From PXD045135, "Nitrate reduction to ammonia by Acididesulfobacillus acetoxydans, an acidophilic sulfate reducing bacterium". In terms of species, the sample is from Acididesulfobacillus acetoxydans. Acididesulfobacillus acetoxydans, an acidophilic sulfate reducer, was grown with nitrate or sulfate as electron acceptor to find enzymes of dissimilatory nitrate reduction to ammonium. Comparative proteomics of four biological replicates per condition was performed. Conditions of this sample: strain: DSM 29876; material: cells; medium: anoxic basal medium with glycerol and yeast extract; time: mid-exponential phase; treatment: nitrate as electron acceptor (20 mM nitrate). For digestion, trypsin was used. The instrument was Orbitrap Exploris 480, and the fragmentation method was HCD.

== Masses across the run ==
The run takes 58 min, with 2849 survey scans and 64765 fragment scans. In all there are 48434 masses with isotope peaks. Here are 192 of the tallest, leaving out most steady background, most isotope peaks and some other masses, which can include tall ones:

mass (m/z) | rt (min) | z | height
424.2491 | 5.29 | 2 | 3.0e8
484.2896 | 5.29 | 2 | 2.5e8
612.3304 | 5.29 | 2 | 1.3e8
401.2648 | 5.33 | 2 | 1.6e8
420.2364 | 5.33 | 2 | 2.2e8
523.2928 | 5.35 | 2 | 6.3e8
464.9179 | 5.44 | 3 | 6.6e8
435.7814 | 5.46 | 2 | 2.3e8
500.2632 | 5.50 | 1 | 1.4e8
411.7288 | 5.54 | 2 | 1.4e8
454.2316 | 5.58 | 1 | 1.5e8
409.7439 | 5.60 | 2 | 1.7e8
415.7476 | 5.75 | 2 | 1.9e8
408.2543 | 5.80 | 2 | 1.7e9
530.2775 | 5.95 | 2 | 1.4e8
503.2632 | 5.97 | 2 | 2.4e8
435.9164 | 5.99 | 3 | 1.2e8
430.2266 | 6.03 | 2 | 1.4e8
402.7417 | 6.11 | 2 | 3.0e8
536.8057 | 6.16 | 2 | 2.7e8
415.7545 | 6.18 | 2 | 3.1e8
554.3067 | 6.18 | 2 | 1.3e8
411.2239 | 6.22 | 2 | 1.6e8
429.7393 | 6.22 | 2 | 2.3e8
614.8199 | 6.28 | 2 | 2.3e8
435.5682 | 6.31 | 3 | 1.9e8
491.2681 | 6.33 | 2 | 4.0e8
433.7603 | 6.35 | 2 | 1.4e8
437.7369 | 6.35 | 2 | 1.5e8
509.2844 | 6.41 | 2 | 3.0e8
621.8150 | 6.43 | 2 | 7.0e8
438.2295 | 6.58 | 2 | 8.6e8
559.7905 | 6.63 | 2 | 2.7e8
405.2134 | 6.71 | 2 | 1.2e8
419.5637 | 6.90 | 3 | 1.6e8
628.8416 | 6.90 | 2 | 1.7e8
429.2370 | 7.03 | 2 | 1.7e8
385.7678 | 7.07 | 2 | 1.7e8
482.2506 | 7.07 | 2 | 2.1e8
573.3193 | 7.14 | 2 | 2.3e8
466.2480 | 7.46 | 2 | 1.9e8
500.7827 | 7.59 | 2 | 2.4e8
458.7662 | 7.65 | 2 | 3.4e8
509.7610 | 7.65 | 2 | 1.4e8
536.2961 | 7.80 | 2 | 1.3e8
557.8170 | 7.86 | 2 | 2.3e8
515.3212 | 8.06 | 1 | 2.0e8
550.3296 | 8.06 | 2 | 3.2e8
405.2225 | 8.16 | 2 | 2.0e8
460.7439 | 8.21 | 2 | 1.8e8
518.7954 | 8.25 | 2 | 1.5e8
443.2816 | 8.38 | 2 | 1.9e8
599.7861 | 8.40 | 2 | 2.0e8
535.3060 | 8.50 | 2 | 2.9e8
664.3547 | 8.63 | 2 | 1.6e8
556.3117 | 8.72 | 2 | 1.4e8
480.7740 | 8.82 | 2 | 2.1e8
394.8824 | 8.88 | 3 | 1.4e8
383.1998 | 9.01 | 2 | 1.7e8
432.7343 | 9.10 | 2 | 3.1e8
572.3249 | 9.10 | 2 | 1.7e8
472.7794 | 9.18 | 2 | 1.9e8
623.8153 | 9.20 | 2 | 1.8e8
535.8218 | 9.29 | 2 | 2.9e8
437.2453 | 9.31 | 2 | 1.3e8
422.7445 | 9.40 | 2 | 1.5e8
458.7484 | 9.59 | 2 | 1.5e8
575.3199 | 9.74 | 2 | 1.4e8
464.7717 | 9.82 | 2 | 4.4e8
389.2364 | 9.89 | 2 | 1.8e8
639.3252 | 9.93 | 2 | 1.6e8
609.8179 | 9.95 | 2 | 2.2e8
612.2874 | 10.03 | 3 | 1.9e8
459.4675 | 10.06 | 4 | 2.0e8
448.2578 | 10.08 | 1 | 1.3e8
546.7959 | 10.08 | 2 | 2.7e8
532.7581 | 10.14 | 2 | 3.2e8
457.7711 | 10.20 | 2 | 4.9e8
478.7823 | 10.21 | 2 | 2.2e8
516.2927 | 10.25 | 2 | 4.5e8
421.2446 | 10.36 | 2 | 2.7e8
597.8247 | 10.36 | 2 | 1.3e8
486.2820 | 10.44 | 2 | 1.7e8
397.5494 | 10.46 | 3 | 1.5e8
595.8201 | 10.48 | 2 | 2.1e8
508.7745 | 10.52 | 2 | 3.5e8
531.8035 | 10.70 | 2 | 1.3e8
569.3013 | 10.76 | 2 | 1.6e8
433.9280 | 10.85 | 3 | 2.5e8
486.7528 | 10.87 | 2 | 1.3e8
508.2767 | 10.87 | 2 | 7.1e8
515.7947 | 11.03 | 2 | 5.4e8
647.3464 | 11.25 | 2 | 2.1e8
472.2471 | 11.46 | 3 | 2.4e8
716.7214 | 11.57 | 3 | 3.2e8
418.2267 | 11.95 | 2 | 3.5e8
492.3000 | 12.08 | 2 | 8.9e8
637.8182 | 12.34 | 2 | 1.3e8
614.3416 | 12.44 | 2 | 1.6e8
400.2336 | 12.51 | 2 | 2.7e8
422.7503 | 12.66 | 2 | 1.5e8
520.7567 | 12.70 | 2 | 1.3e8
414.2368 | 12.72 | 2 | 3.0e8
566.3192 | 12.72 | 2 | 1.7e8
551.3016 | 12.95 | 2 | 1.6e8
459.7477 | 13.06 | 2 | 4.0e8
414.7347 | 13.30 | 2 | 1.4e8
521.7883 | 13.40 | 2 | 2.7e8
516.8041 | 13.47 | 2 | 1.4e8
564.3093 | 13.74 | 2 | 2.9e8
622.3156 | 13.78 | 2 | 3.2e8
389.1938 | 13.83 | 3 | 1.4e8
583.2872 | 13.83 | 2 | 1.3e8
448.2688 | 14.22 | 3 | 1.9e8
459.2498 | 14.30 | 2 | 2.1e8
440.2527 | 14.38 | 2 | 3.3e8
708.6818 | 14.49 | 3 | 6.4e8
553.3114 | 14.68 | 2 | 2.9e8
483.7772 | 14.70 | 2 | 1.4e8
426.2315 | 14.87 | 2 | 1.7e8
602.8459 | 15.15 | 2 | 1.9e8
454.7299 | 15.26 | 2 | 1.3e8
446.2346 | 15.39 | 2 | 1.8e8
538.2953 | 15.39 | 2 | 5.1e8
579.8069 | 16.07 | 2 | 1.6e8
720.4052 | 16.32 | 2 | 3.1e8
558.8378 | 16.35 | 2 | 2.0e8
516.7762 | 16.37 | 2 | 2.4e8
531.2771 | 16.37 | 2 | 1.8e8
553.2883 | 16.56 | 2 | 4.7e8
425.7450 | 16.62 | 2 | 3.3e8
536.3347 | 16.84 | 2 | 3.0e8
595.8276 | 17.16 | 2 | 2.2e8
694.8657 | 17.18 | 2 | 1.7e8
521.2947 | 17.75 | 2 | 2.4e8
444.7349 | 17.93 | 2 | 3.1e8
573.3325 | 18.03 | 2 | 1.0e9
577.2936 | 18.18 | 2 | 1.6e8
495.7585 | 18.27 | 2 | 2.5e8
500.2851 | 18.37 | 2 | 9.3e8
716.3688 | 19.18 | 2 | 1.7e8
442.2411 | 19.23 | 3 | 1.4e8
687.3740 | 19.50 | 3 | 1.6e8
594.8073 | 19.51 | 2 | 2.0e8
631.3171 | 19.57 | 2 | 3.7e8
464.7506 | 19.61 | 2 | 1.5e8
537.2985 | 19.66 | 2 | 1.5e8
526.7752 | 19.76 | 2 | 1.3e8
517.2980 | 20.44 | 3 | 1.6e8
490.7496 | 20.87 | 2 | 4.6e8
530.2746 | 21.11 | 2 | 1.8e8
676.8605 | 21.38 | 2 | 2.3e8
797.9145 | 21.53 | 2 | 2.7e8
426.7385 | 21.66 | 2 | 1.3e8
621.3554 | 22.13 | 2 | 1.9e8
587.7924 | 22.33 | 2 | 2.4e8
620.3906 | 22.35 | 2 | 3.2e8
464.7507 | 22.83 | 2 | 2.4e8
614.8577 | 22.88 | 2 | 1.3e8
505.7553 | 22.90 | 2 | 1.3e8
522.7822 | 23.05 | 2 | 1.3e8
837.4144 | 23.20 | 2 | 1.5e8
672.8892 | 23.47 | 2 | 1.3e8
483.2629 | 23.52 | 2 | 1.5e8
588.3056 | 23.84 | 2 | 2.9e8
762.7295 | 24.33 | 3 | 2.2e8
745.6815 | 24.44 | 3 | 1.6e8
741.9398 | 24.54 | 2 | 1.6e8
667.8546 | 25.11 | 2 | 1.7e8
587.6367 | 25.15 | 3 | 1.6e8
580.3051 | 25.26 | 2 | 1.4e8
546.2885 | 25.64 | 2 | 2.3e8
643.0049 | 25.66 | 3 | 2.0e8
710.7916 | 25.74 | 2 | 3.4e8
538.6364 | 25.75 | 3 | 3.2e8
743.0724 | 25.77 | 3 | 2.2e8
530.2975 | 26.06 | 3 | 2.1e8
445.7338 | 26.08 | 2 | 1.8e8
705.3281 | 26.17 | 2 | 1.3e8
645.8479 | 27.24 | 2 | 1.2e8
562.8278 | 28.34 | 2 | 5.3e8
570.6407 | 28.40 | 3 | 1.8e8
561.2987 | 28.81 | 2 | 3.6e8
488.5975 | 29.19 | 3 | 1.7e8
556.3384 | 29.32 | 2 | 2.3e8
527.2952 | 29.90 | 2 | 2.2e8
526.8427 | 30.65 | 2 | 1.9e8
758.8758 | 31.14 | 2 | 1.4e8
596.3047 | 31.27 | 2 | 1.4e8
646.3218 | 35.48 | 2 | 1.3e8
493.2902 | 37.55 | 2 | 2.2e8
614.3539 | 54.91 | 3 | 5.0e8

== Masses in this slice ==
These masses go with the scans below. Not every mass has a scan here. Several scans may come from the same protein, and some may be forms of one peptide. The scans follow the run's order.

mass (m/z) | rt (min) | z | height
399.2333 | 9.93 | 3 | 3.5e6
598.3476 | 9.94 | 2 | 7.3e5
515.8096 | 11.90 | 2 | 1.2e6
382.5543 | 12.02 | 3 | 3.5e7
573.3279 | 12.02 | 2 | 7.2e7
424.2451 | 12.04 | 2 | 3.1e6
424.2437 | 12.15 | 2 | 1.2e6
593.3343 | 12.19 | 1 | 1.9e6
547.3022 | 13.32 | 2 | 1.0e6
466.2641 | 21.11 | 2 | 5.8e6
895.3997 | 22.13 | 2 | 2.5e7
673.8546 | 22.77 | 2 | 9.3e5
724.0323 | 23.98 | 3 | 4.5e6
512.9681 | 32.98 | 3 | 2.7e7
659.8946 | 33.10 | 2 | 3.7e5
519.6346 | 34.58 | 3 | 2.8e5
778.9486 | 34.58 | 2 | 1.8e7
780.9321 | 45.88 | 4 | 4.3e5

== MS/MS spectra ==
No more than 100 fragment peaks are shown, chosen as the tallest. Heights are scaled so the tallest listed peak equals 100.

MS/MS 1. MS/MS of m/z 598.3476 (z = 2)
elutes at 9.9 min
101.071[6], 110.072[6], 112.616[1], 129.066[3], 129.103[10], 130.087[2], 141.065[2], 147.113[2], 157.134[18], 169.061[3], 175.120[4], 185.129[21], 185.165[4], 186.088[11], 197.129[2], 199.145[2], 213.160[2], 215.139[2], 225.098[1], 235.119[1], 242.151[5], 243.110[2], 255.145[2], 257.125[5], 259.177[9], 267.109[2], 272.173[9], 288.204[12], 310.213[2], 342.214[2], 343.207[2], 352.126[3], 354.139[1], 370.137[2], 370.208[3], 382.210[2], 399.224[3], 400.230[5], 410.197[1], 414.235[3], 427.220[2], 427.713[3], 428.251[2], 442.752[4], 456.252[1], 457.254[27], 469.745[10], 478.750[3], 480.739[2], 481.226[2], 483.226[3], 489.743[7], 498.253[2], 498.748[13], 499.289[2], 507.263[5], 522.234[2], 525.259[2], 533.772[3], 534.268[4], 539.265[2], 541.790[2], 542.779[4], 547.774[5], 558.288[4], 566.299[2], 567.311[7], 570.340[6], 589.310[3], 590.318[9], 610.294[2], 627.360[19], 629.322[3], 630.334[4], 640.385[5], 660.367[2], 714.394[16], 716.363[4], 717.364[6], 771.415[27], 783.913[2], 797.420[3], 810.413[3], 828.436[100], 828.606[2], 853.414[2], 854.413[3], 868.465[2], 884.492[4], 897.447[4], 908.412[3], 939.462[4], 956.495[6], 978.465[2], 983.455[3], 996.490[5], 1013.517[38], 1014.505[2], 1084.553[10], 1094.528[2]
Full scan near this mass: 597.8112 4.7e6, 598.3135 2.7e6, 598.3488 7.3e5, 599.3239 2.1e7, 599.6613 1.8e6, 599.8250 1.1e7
Interpretation: LTLAHSQQGLK [strong]
Source protein: serine-type D-Ala-D-Ala carboxypeptidase (DEACI_2598, A0A8S0XXT2)
Peak labels:
- 101.071: Imm-Q
- 110.072: Imm-H
- 129.103: y1-H2O
- 130.087: y1-NH3
- 147.113: y1
- 197.129: b2-H2O
- 215.139: b2
- 310.213: b3-H2O
- 428.251: y4-NH3
- 660.367: y6
- 797.420: y7
- 868.465: y8
Apparently also in the isolation window: LAGQGGSGLGGAPR [z=2] - y1 175.120, b2 185.129, b3 242.151, y2 272.173, y3 343.207, b4 370.208, y4 400.230, y5 457.254, y6 570.340, y7 627.360, y8 714.394, y9 771.415, y10 828.436, y11 956.495, y12 1013.517, y13 1084.553

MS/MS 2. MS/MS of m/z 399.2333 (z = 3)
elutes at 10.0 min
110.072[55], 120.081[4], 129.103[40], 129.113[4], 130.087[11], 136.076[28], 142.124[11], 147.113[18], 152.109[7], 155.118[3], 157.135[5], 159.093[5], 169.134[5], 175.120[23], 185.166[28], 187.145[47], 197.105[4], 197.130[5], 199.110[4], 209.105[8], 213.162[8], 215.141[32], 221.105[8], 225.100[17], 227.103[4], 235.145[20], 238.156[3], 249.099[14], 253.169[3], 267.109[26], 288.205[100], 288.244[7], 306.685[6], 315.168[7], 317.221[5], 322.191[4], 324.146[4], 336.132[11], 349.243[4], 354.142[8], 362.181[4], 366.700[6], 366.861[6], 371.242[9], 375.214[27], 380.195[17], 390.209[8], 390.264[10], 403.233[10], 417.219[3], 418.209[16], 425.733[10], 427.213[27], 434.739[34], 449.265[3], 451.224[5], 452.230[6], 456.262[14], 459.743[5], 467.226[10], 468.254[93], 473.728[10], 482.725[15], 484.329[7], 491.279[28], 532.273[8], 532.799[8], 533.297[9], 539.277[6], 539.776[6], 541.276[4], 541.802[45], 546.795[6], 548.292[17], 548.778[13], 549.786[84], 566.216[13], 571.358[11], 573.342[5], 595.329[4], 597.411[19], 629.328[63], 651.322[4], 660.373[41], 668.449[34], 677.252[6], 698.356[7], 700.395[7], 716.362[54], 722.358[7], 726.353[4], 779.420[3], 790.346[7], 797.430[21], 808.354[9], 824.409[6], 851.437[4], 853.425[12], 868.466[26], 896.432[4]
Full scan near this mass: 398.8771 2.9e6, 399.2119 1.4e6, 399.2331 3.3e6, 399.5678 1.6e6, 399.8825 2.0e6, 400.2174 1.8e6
Same neutral mass as scan 1, at another charge and at about the same time. Recurring here: scan 1's b2, y1, y6, y7 and y8.
Interpretation: LTLAHSQQGLK [very strong]
Source protein: serine-type D-Ala-D-Ala carboxypeptidase (DEACI_2598, A0A8S0XXT2)
Peak labels:
- 110.072: Imm-H
- 129.103: y1-H2O
- 130.087: y1-NH3
- 147.113: y1
- 187.145: a2
- 197.130: b2-H2O
- 215.141: b2
- 317.221: y3
- 322.191: internal-LAH
- 390.209: y7-H2O²⁺
- 425.733: y8-H2O²⁺
- 434.739: y8²⁺
- 459.743: b9-H2O²⁺
- 491.279: y9²⁺
- 532.799: y10-H2O²⁺
- 533.297: y10-NH3²⁺
- 541.802: y10²⁺
- 573.342: y5
- 660.373: y6
- 779.420: y7-H2O
- 797.430: y7
- 851.437: y8-NH3
- 868.466: y8
Apparently also in the isolation window: VLEHSPEDIR [z=3] - y1 175.120, b2 213.162, y2 288.205, y3 403.233, y4 532.273, y5 629.328, y6 716.362, y7 853.425

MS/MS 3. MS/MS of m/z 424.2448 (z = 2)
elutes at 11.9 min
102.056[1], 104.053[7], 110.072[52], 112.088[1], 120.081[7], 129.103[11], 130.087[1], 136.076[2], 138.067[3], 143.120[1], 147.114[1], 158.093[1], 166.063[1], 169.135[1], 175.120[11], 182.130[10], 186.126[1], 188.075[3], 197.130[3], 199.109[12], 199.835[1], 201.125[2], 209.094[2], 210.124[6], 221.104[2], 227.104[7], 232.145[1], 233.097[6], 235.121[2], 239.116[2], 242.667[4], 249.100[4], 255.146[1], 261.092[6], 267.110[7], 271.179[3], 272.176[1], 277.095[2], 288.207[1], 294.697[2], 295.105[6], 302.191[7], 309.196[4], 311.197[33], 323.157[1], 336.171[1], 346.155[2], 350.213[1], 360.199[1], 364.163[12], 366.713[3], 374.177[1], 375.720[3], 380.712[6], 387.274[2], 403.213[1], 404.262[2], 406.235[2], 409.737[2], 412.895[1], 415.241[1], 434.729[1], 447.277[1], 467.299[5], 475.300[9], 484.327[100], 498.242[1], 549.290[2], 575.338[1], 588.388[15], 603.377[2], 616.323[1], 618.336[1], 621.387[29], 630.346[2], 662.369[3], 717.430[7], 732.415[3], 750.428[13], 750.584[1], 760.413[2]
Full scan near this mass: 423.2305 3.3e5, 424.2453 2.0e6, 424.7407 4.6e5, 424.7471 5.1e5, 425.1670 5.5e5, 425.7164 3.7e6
Interpretation: PEHPVLR [very strong]
Source protein: Pyruvate:ferredoxin oxidoreductase (DEACI_1060, A0A8S0XVN2)
Peak labels:
- 102.056: Imm-E
- 110.072: Imm-H
- 112.088: Imm-R-NH3
- 158.093: y1-NH3
- 169.135: internal-PV-CO
- 175.120: y1
- 197.130: internal-PV
- 199.109: a2
- 209.094: b2-H2O
- 227.104: b2
- 235.121: internal-HP
- 239.116: internal-EH-CO
- 242.667: y4²⁺
- 249.100: internal-EH-H2O
- 267.110: internal-EH
- 271.179: y2-NH3
- 288.207: y2
- 311.197: y5²⁺
- 336.171: a3
- 346.155: b3-H2O
- 364.163: b3
- 366.713: y6-H2O²⁺
- 375.720: y6²⁺
- 387.274: y3
- 415.241: precursor-H2O²⁺
- 447.277: internal-HPVL
- 467.299: y4-NH3
- 484.327: y4
- 621.387: y5
- 732.415: y6-H2O
- 750.428: y6

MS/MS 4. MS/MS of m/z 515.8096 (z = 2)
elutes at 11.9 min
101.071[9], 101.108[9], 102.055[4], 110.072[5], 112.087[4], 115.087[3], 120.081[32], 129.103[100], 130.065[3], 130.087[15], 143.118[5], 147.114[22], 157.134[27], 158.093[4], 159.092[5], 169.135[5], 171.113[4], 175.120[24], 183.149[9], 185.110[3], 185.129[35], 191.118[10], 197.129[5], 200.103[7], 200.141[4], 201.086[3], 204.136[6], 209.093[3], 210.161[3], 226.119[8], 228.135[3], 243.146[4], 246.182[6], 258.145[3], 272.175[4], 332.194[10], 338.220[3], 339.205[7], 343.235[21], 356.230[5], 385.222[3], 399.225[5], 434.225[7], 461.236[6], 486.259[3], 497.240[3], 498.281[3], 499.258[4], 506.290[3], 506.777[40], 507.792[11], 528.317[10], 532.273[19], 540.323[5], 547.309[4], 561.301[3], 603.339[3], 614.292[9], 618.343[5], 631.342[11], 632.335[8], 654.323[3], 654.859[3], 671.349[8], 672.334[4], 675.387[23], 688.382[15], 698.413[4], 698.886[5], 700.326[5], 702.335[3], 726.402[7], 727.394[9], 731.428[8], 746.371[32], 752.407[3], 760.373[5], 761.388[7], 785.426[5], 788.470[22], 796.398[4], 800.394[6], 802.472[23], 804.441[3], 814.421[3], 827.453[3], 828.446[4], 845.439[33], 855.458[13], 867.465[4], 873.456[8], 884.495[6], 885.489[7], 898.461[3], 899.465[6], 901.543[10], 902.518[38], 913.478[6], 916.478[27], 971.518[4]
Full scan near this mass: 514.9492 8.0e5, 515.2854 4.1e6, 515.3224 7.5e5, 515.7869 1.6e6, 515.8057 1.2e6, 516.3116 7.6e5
Interpretation: KNIFGQPVK [very strong]
Source protein: Pyruvate:ferredoxin oxidoreductase (DEACI_1060, A0A8S0XVN2)
Peak labels:
- 101.071: Imm-Q
- 101.108: a1
- 120.081: Imm-F
- 129.103: y1-H2O
- 130.087: y1-NH3
- 147.114: y1
- 226.119: b2-NH3
- 243.146: b2
- 246.182: y2
- 338.220: b3-H2O
- 339.205: b3-NH3
- 343.235: y3
- 356.230: b3
- 528.317: y5
- 671.349: b6-NH3
- 675.387: y6
- 688.382: b6
- 785.426: b7
- 788.470: y7
- 884.495: b8
- 885.489: y8-NH3
- 902.518: y8

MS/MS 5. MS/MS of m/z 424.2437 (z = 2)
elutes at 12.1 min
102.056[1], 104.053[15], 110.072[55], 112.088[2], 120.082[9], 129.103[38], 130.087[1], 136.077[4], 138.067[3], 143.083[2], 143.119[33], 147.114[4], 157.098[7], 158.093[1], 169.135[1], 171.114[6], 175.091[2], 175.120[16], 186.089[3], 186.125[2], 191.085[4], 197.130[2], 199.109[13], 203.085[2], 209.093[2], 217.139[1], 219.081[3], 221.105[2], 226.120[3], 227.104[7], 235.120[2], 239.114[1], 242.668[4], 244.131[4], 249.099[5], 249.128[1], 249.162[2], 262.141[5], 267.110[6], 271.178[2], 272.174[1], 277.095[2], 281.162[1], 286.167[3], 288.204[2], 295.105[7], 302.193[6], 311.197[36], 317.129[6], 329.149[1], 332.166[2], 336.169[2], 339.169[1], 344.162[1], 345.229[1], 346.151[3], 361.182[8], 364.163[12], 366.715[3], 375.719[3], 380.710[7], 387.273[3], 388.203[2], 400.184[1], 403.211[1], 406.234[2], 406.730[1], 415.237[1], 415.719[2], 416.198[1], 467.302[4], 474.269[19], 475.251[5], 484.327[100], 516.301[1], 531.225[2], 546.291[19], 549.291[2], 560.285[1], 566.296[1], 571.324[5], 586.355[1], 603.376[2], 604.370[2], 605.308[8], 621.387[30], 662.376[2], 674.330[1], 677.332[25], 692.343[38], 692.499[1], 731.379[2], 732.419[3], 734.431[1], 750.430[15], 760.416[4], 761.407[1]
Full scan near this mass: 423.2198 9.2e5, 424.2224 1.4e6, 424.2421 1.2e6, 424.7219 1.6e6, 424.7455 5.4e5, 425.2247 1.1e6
The same precursor as scan 3 and at about the same time. Recurring here: that scan's y2, y3, y4, y4²⁺, y5, y5²⁺, y6 and y6²⁺.
Interpretation: PEHPVLR [very strong]
Source protein: Pyruvate:ferredoxin oxidoreductase (DEACI_1060, A0A8S0XVN2)
Peak labels:
- 102.056: Imm-E
- 110.072: Imm-H
- 112.088: Imm-R-NH3
- 158.093: y1-NH3
- 169.135: internal-PV-CO
- 175.120: y1
- 197.130: internal-PV
- 199.109: a2
- 209.093: b2-H2O
- 227.104: b2
- 235.120: internal-HP
- 239.114: internal-EH-CO
- 242.668: y4²⁺
- 249.099: internal-EH-H2O
- 267.110: internal-EH
- 271.178: y2-NH3
- 288.204: y2
- 311.197: y5²⁺
- 336.169: a3
- 346.151: b3-H2O
- 364.163: b3
- 366.715: y6-H2O²⁺
- 375.719: y6²⁺
- 387.273: y3
- 415.237: precursor-H2O²⁺
- 467.302: y4-NH3
- 484.327: y4
- 560.285: b5
- 621.387: y5
- 732.419: y6-H2O
- 750.430: y6

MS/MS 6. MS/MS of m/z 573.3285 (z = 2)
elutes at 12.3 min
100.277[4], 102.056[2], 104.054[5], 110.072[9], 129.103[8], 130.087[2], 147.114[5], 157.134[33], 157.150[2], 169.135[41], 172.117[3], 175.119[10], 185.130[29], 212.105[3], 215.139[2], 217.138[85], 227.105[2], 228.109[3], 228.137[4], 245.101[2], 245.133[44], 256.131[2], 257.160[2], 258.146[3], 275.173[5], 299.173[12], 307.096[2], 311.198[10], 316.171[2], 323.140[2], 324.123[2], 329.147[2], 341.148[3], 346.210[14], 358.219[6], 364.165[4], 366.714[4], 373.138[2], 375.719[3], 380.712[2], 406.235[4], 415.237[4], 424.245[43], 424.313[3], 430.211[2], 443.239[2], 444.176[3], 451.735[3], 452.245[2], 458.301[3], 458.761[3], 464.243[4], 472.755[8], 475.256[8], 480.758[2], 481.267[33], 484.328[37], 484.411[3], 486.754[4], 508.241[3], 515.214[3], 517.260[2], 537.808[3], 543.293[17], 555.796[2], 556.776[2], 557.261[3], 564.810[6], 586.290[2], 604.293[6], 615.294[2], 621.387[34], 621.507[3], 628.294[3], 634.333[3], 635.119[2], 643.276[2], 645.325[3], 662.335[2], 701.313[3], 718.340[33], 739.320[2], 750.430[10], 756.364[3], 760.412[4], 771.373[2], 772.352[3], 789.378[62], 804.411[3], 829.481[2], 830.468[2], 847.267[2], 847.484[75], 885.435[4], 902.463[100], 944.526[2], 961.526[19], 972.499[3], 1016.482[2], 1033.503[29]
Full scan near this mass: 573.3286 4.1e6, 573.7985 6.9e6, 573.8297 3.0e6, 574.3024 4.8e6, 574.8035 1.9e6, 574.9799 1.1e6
Compared with scan 3, this peptide measures about 298.17 Da heavier. The two peak together, so the shorter may have broken off the longer in the ion source. Recurring here: scan 3's y1, y4, y5, y5²⁺, y6 and y6²⁺. Moved by the same mass: scan 3's b3 to 662.335 (b6 here).
Interpretation: ALNPEHPVLR [very strong]
Source protein: Pyruvate:ferredoxin oxidoreductase (DEACI_1060, A0A8S0XVN2)
Peak labels:
- 102.056: Imm-E
- 110.072: Imm-H
- 157.134: a2
- 175.119: y1
- 185.130: b2
- 299.173: b3
- 311.198: y5²⁺
- 341.148: internal-NPE
- 364.165: internal-PEH
- 366.714: y6-H2O²⁺
- 375.719: y6²⁺
- 415.237: y7-H2O²⁺
- 424.245: y7²⁺
- 472.755: y8-NH3²⁺
- 481.267: y8²⁺
- 484.328: y4
- 508.241: b5-NH3
- 537.808: y9²⁺
- 564.810: precursor-NH3²⁺
- 621.387: y5
- 634.333: a6
- 662.335: b6
- 750.430: y6
- 847.484: y7
- 961.526: y8
Apparently also in the isolation window: IMLANEEAQK [z=2] - y1 147.114, b2 245.133, y2 275.173, y3 346.210, b3 358.219, y4 475.256, y6 718.340, y7 789.378, y8 902.463, y9 1033.503

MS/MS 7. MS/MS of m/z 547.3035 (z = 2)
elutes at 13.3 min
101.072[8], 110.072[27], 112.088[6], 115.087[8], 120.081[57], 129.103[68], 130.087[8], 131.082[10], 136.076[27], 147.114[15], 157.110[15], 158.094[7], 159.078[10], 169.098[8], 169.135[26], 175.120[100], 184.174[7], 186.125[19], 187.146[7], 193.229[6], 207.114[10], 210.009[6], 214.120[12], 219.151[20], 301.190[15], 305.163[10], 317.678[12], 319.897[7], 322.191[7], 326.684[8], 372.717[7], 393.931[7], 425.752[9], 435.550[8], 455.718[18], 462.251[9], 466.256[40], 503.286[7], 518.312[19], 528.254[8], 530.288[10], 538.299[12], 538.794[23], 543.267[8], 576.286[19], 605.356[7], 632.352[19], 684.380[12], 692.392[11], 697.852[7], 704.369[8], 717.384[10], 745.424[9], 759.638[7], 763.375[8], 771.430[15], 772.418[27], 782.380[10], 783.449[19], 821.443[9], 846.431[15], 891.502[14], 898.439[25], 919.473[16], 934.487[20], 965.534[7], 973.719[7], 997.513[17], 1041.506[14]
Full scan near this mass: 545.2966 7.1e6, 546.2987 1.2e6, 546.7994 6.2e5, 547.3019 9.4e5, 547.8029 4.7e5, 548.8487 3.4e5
Interpretation: AAYRNPVFR [strong]
Source protein: serine-type D-Ala-D-Ala carboxypeptidase (DEACI_2598, A0A8S0XXT2)
Peak labels:
- 112.088: Imm-R-NH3
- 115.087: a2
- 120.081: Imm-F
- 136.076: Imm-Y
- 157.110: y1-H2O
- 158.094: y1-NH3
- 175.120: y1
- 305.163: y2-NH3
- 322.191: y2
- 462.251: b4
- 518.312: y4
- 538.299: precursor-H2O²⁺
- 538.794: precursor-NH3²⁺
- 576.286: b5
- 632.352: y5
- 771.430: y6-NH3
- 772.418: b7
- 919.473: b8
- 934.487: y7-NH3

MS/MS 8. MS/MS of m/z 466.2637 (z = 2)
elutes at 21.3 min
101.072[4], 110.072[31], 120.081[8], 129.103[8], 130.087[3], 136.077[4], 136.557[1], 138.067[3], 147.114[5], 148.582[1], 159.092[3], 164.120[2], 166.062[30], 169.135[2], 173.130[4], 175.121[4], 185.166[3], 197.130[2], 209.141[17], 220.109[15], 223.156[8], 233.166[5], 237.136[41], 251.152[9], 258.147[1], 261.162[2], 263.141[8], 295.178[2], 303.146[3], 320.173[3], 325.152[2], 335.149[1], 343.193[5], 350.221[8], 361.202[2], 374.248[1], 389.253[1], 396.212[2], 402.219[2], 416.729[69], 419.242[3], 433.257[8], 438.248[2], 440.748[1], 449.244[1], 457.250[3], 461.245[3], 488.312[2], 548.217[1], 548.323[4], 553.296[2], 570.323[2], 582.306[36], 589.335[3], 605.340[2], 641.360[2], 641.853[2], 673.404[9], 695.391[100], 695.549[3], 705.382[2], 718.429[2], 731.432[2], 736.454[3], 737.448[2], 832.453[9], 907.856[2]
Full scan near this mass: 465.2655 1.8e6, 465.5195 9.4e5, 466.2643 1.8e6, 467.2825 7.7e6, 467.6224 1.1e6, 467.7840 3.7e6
Interpretation: VHLYRPF [very strong]
Source protein: Pyruvate:ferredoxin oxidoreductase (DEACI_1060, A0A8S0XVN2)
Peak labels:
- 110.072: Imm-H
- 120.081: Imm-F
- 136.077: Imm-Y
- 209.141: a2
- 223.156: internal-HL-CO
- 237.136: b2
- 251.152: internal-HL
- 263.141: y2
- 320.173: internal-YR
- 350.221: b3
- 402.219: y3-NH3
- 416.729: y6²⁺
- 419.242: y3
- 433.257: internal-LYR
- 582.306: y4
- 695.391: y5
- 832.453: y6

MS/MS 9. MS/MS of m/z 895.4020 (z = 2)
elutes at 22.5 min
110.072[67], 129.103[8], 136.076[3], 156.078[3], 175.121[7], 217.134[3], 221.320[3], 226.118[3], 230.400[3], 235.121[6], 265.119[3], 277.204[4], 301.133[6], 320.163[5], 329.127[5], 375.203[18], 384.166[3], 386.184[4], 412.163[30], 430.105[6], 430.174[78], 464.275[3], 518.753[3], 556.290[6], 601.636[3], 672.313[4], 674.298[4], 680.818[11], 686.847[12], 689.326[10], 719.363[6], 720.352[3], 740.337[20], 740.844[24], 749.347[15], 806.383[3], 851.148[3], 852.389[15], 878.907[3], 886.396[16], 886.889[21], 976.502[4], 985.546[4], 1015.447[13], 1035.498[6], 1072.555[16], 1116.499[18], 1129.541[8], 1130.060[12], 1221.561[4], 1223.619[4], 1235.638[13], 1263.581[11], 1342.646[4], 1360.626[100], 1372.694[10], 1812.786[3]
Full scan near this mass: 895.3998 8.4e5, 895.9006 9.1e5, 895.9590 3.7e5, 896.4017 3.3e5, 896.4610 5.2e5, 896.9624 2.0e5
Interpretation: EYHPFTYYGAADAER [very strong]
Source protein: Pyruvate:ferredoxin oxidoreductase (DEACI_1060, A0A8S0XVN2)
Peak labels:
- 110.072: Imm-H
- 136.076: Imm-Y
- 175.121: y1
- 235.121: internal-HP
- 265.119: a2
- 301.133: internal-YH
- 375.203: y3
- 412.163: b3-H2O
- 430.174: b3
- 672.313: y12-NH3²⁺
- 674.298: b5
- 680.818: y12²⁺
- 689.326: y7
- 740.337: y13-H2O²⁺
- 740.844: y13-NH3²⁺
- 749.347: y13²⁺
- 852.389: y8
- 886.396: precursor-H2O²⁺
- 886.889: precursor-NH3²⁺
- 1015.447: y9
- 1116.499: y10
- 1263.581: y11
- 1360.626: y12
Apparently also in the isolation window: YGVVHYSVANMPGAVAR [z=2] - b3 320.163, b5 556.290, b7 806.383, b9 976.502, y13 1372.694

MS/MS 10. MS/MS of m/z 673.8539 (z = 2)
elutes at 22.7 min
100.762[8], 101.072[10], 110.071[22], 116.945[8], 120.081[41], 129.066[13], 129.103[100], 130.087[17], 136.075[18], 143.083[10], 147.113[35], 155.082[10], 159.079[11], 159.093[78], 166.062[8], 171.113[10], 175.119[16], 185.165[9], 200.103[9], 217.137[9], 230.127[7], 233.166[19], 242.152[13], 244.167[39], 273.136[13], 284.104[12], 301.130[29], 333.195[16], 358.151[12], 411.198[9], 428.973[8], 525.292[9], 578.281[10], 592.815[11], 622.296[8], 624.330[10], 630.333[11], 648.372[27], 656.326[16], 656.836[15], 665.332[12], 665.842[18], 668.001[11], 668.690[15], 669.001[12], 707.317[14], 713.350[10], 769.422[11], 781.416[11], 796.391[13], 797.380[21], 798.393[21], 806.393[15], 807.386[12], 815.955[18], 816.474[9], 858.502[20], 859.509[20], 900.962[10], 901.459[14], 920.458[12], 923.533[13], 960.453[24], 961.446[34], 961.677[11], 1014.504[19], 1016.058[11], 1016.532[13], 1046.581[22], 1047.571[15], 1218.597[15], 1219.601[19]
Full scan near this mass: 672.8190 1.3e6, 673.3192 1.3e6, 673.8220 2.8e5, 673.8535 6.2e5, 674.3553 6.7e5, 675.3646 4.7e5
Interpretation: KGQNIVEMNWK [very strong]
Source protein: Pyruvate:ferredoxin oxidoreductase (DEACI_1060, A0A8S0XVN2)
Peak labels:
- 101.072: Imm-Q
- 129.103: y1-H2O
- 130.087: y1-NH3
- 147.113: y1
- 159.093: Imm-W
- 333.195: y2
- 411.198: b4-NH3
- 578.281: y4
- 665.332: precursor-NH3²⁺
- 707.317: y5
- 769.422: b7
- 806.393: y6
- 901.459: y7-H2O
- 1014.504: b9
- 1218.597: y10
- 1219.601: y10 isotope

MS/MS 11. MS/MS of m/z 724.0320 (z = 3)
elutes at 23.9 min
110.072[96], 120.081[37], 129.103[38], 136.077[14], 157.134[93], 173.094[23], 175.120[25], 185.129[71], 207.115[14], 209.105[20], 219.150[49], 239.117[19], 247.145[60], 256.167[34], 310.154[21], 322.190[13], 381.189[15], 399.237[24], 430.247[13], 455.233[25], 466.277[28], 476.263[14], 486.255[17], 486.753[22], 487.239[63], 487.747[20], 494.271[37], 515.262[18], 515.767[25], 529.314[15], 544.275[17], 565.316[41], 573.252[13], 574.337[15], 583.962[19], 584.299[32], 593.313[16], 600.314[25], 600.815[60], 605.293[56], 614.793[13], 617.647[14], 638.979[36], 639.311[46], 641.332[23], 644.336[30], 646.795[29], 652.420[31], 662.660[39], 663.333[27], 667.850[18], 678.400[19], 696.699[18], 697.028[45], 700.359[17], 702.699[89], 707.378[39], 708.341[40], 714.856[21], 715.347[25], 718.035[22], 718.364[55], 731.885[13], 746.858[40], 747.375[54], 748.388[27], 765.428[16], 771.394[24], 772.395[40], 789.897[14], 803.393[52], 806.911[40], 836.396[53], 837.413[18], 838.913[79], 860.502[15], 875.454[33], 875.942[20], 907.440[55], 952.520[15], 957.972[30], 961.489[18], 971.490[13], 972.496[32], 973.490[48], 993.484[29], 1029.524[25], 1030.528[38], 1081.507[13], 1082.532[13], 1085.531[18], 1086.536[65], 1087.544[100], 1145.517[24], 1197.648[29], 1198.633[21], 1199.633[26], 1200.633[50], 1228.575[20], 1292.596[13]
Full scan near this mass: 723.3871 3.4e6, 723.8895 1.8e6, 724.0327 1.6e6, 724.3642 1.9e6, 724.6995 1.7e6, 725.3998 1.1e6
Interpretation: ALATHALSIFGDHQDVM[Oxidation]ATR [very strong]
Source protein: Pyruvate:ferredoxin oxidoreductase (DEACI_1060, A0A8S0XVN2)
Peak labels:
- 110.072: Imm-H
- 120.081: Imm-F
- 157.134: a2
- 175.120: y1
- 185.129: b2
- 256.167: b3
- 310.154: internal-ATH
- 322.190: internal-HAL
- 381.189: internal-ATHA
- 430.247: y4-CH4SO
- 455.233: y8-CH4SO²⁺
- 466.277: a5
- 476.263: b5-H2O
- 487.239: y8²⁺
- 494.271: b5
- 529.314: y5-CH4SO
- 565.316: b6
- 573.252: y10²⁺
- 593.313: y5
- 614.793: y11-CH4SO²⁺
- 638.979: y17³⁺
- 639.311: y17³⁺ isotope
- 644.336: y6-CH4SO
- 646.795: y11²⁺
- 662.660: y18³⁺
- 667.850: b13²⁺
- 678.400: b7
- 700.359: y19³⁺
- 702.699: precursor-CH4SO³⁺
- 708.341: y6
- 714.856: y13-CH4SO²⁺
- 718.035: precursor-H2O³⁺
- 718.364: precursor-NH3³⁺
- 731.885: b14²⁺
- 746.858: y13²⁺
- 765.428: b8
- 771.394: y14-CH4SO²⁺
- 772.395: y7-CH4SO
- 803.393: y14²⁺
- 836.396: y7
- 838.913: b16²⁺
- 860.502: b9-H2O
- 907.440: y16²⁺
- 957.972: y17²⁺
- 961.489: y18-CH4SO²⁺
- 993.484: y18²⁺
- 1081.507: y10-CH4SO
- 1145.517: y10
- 1197.648: b12
- 1228.575: y11-CH4SO
- 1292.596: y11

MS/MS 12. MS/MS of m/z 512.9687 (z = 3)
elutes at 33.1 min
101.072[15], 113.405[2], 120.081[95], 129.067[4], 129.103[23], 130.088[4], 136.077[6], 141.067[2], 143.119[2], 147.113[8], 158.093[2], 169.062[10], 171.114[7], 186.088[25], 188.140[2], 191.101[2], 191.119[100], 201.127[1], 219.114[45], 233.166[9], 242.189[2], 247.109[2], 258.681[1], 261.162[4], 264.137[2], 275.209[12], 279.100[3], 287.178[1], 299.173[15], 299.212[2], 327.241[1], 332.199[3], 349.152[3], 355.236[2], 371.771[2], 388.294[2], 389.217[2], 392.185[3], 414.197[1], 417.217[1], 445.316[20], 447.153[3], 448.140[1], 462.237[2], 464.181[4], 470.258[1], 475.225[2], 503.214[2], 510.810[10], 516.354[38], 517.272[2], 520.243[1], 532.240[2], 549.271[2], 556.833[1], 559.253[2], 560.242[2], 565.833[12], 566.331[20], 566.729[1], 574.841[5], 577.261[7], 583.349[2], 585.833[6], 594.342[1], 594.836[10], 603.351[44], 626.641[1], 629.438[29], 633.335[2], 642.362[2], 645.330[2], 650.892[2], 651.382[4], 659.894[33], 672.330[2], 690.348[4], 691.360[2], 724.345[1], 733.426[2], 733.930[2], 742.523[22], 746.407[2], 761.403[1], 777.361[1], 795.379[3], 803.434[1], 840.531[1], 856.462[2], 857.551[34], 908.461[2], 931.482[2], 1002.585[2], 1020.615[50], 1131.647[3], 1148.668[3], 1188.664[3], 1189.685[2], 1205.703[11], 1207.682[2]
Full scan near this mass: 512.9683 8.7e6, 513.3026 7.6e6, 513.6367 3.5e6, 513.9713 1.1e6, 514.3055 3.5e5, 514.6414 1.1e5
Interpretation: AFLGQYDLLAGLKK [very strong]
Source protein: Pyruvate:ferredoxin oxidoreductase (DEACI_1060, A0A8S0XVN2)
Peak labels:
- 101.072: Imm-Q
- 120.081: Imm-F
- 129.067: internal-AG
- 129.103: y1-H2O
- 130.088: y1-NH3
- 136.077: Imm-Y
- 143.119: internal-LG-CO
- 147.113: y1
- 158.093: internal-GQ-CO
- 171.114: internal-LG
- 186.088: internal-GQ
- 191.119: a2
- 219.114: b2
- 233.166: internal-FL-CO
- 242.189: internal-LK
- 258.681: y5²⁺
- 261.162: internal-FL
- 275.209: y2
- 279.100: internal-YD
- 299.173: internal-LGQ
- 299.212: internal-GLK
- 332.199: b3
- 349.152: internal-GQY
- 355.236: internal-LLAG
- 388.294: y3
- 389.217: b4
- 392.185: internal-YDL
- 445.316: y4
- 462.237: internal-LGQY
- 464.181: internal-GQYD
- 510.810: y9²⁺
- 516.354: y5
- 520.243: internal-QYDL
- 565.833: y10-H2O²⁺
- 566.331: y10-NH3²⁺
- 574.841: y10²⁺
- 594.342: y11-H2O²⁺
- 594.836: y11-NH3²⁺
- 603.351: y11²⁺
- 629.438: y6
- 650.892: y12-H2O²⁺
- 651.382: y12-NH3²⁺
- 659.894: y12²⁺
- 733.426: y13²⁺
- 733.930: y13²⁺ isotope
- 742.523: y7
- 777.361: b7-H2O
- 795.379: b7
- 840.531: y8-NH3
- 857.551: y8
- 908.461: b8
- 1020.615: y9
- 1131.647: y10-NH3
- 1148.668: y10
- 1188.664: y11-NH3
- 1205.703: y11

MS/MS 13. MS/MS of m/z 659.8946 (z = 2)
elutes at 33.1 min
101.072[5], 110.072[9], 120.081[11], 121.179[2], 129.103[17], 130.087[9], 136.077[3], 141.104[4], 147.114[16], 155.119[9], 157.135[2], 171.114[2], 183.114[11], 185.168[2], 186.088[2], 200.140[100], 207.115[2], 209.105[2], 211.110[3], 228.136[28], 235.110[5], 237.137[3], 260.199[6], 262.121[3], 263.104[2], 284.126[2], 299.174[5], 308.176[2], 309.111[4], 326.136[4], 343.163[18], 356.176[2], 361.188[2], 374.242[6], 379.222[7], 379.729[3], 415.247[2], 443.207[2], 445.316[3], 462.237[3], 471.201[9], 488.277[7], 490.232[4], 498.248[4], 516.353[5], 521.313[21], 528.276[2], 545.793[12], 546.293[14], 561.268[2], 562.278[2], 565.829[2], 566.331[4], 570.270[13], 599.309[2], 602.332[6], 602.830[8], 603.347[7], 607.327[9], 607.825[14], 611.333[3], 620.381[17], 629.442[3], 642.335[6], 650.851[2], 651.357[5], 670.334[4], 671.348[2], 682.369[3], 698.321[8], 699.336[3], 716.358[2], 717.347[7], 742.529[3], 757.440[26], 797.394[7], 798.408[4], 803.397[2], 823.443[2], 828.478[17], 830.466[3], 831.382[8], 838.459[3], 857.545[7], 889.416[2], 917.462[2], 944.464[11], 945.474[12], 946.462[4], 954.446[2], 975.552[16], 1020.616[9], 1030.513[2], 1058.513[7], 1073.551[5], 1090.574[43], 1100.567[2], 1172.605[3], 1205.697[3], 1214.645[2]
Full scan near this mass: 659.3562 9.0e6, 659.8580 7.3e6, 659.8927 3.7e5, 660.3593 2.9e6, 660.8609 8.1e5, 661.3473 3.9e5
Against scan 12, the neutral mass is about 218.11 Da lighter. Shared peaks include that scan's y4, y5, y6, y7, y8, y9, y11 and y11²⁺. Moved by the same mass: that scan's b4 to 171.114 (b2 here).
Interpretation: LGQYDLLAGLKK [strong]
Source protein: Pyruvate:ferredoxin oxidoreductase (DEACI_1060, A0A8S0XVN2)
Peak labels:
- 101.072: Imm-Q
- 129.103: y1-H2O
- 130.087: y1-NH3
- 136.077: Imm-Y
- 147.114: y1
- 171.114: b2
- 299.174: b3
- 445.316: y4
- 462.237: b4
- 516.353: y5
- 566.331: y10-NH3²⁺
- 603.347: y11²⁺
- 629.442: y6
- 742.529: y7
- 857.545: y8
- 1020.616: y9
- 1205.697: y11

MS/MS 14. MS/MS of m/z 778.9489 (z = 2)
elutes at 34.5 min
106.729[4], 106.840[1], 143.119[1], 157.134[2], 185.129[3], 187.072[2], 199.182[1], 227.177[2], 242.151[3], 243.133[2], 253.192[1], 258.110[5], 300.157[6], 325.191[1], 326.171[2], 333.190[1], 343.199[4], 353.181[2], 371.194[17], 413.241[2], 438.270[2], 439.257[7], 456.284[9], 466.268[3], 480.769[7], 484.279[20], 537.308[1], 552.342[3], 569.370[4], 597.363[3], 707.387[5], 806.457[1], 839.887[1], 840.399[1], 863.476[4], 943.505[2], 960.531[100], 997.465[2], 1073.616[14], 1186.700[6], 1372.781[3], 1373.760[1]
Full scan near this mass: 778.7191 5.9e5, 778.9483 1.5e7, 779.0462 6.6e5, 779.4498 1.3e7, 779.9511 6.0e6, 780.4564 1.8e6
Interpretation: IAGELLPGVFQVSAR [very strong]
Source protein: Pyruvate:ferredoxin oxidoreductase (DEACI_1060, A0A8S0XVN2)
Peak labels:
- 157.134: a2
- 185.129: b2
- 187.072: internal-GE
- 199.182: internal-LL-CO
- 227.177: internal-LL
- 242.151: b3
- 243.133: internal-EL
- 258.110: internal-AGE
- 300.157: internal-GEL
- 333.190: y3
- 343.199: a4
- 353.181: b4-H2O
- 371.194: b4
- 413.241: internal-GELL
- 456.284: a5
- 466.268: b5-H2O
- 480.769: y9²⁺
- 484.279: b5
- 537.308: y10²⁺
- 569.370: a6
- 597.363: b6
- 707.387: y6
- 806.457: y7
- 863.476: y8
- 943.505: y9-NH3
- 960.531: y9
- 1073.616: y10
- 1186.700: y11

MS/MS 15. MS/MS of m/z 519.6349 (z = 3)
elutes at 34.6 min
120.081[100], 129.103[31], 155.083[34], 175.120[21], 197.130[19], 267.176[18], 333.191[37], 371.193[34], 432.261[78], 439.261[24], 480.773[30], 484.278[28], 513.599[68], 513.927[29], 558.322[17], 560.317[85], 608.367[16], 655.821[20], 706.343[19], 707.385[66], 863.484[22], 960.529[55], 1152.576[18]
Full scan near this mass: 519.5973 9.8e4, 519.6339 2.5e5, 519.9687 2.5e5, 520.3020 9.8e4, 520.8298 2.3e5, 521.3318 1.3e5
Same neutral mass as scan 14, in a different charge state and at about the same time. Recurring here: that scan's b4, b5, y3, y6, y8, y9 and y9²⁺.
Interpretation: IAGELLPGVFQVSAR [very strong]
Source protein: Pyruvate:ferredoxin oxidoreductase (DEACI_1060, A0A8S0XVN2)
Peak labels:
- 120.081: Imm-F
- 155.083: internal-PG
- 175.120: y1
- 333.191: y3
- 371.193: b4
- 432.261: y4
- 480.773: y9²⁺
- 484.278: b5
- 560.317: y5
- 707.385: y6
- 863.484: y8
- 960.529: y9

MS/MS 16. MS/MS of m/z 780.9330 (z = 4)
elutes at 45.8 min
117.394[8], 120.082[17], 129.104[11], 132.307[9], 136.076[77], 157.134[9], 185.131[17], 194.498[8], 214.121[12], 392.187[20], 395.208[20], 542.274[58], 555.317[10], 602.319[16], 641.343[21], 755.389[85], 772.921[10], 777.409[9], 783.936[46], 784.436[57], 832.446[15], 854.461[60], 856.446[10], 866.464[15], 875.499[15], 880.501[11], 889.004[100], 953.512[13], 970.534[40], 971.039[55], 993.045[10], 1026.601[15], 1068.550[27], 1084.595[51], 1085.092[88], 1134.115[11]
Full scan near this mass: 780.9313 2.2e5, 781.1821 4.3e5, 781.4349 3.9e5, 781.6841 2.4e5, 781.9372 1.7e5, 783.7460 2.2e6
Interpretation: IAVLDRTKEPGSLGEPLYLDVVNVFYGR [strong]
Source protein: Pyruvate:ferredoxin oxidoreductase (DEACI_1060, A0A8S0XVN2)
Peak labels:
- 120.082: Imm-F
- 136.076: Imm-Y
- 157.134: a2
- 185.131: b2
- 214.121: internal-VN
- 392.187: internal-YLD
- 395.208: y3
- 542.274: y4
- 555.317: b16³⁺
- 602.319: internal-PLYLD
- 641.343: y5
- 755.389: y6
- 783.936: b15²⁺
- 784.436: b15²⁺ isotope
- 832.446: b16²⁺
- 854.461: y7
- 880.501: b17-NH3²⁺
- 889.004: b17²⁺
- 953.512: y8
- 970.534: b18²⁺
- 971.039: b18²⁺ isotope
- 1026.601: b9
- 1068.550: y9
- 1084.595: b20²⁺
- 1085.092: b20²⁺ isotope
- 1134.115: b21²⁺

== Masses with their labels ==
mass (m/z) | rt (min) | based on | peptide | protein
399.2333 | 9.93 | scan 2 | LTLAHSQQGLK | serine-type D-Ala-D-Ala carboxypeptidase (A0A8S0XXT2)
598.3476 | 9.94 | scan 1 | LTLAHSQQGLK | serine-type D-Ala-D-Ala carboxypeptidase (A0A8S0XXT2)
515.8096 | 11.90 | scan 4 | KNIFGQPVK | Pyruvate:ferredoxin oxidoreductase (A0A8S0XVN2)
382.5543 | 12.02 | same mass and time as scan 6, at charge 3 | ALNPEHPVLR | Pyruvate:ferredoxin oxidoreductase (A0A8S0XVN2)
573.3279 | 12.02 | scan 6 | ALNPEHPVLR | Pyruvate:ferredoxin oxidoreductase (A0A8S0XVN2)
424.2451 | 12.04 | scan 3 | PEHPVLR | Pyruvate:ferredoxin oxidoreductase (A0A8S0XVN2)
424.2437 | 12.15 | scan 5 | PEHPVLR | Pyruvate:ferredoxin oxidoreductase (A0A8S0XVN2)
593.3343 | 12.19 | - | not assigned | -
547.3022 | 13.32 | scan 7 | AAYRNPVFR | serine-type D-Ala-D-Ala carboxypeptidase (A0A8S0XXT2)
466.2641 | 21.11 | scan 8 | VHLYRPF | Pyruvate:ferredoxin oxidoreductase (A0A8S0XVN2)
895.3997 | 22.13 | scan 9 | EYHPFTYYGAADAER | Pyruvate:ferredoxin oxidoreductase (A0A8S0XVN2)
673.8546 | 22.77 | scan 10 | KGQNIVEMNWK | Pyruvate:ferredoxin oxidoreductase (A0A8S0XVN2)
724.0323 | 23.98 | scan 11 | ALATHALSIFGDHQDVM[Oxidation]ATR | Pyruvate:ferredoxin oxidoreductase (A0A8S0XVN2)
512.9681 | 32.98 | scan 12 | AFLGQYDLLAGLKK | Pyruvate:ferredoxin oxidoreductase (A0A8S0XVN2)
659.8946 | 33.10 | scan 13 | LGQYDLLAGLKK | Pyruvate:ferredoxin oxidoreductase (A0A8S0XVN2)
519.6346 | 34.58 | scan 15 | IAGELLPGVFQVSAR | Pyruvate:ferredoxin oxidoreductase (A0A8S0XVN2)
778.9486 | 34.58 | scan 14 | IAGELLPGVFQVSAR | Pyruvate:ferredoxin oxidoreductase (A0A8S0XVN2)
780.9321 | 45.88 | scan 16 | IAVLDRTKEPGSLGEPLYLDVVNVFYGR | Pyruvate:ferredoxin oxidoreductase (A0A8S0XVN2)

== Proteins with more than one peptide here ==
- Scans 1, 2 and 7: 2 peptides of serine-type D-Ala-D-Ala carboxypeptidase (DEACI_2598, A0A8S0XXT2). These scans cover residues 188-196 and 328-338 of its 423 residues.
- Scans 3, 4, 5, 6, 8, 9, 10, 11, 12, 13, 14, 15 and 16: 11 peptides of Pyruvate:ferredoxin oxidoreductase (DEACI_1060, A0A8S0XVN2). These scans cover residues 49-57, 100-134, 207-216, 257-271, 302-308, 324-351, 492-505 and 592-602 of its 1178 residues.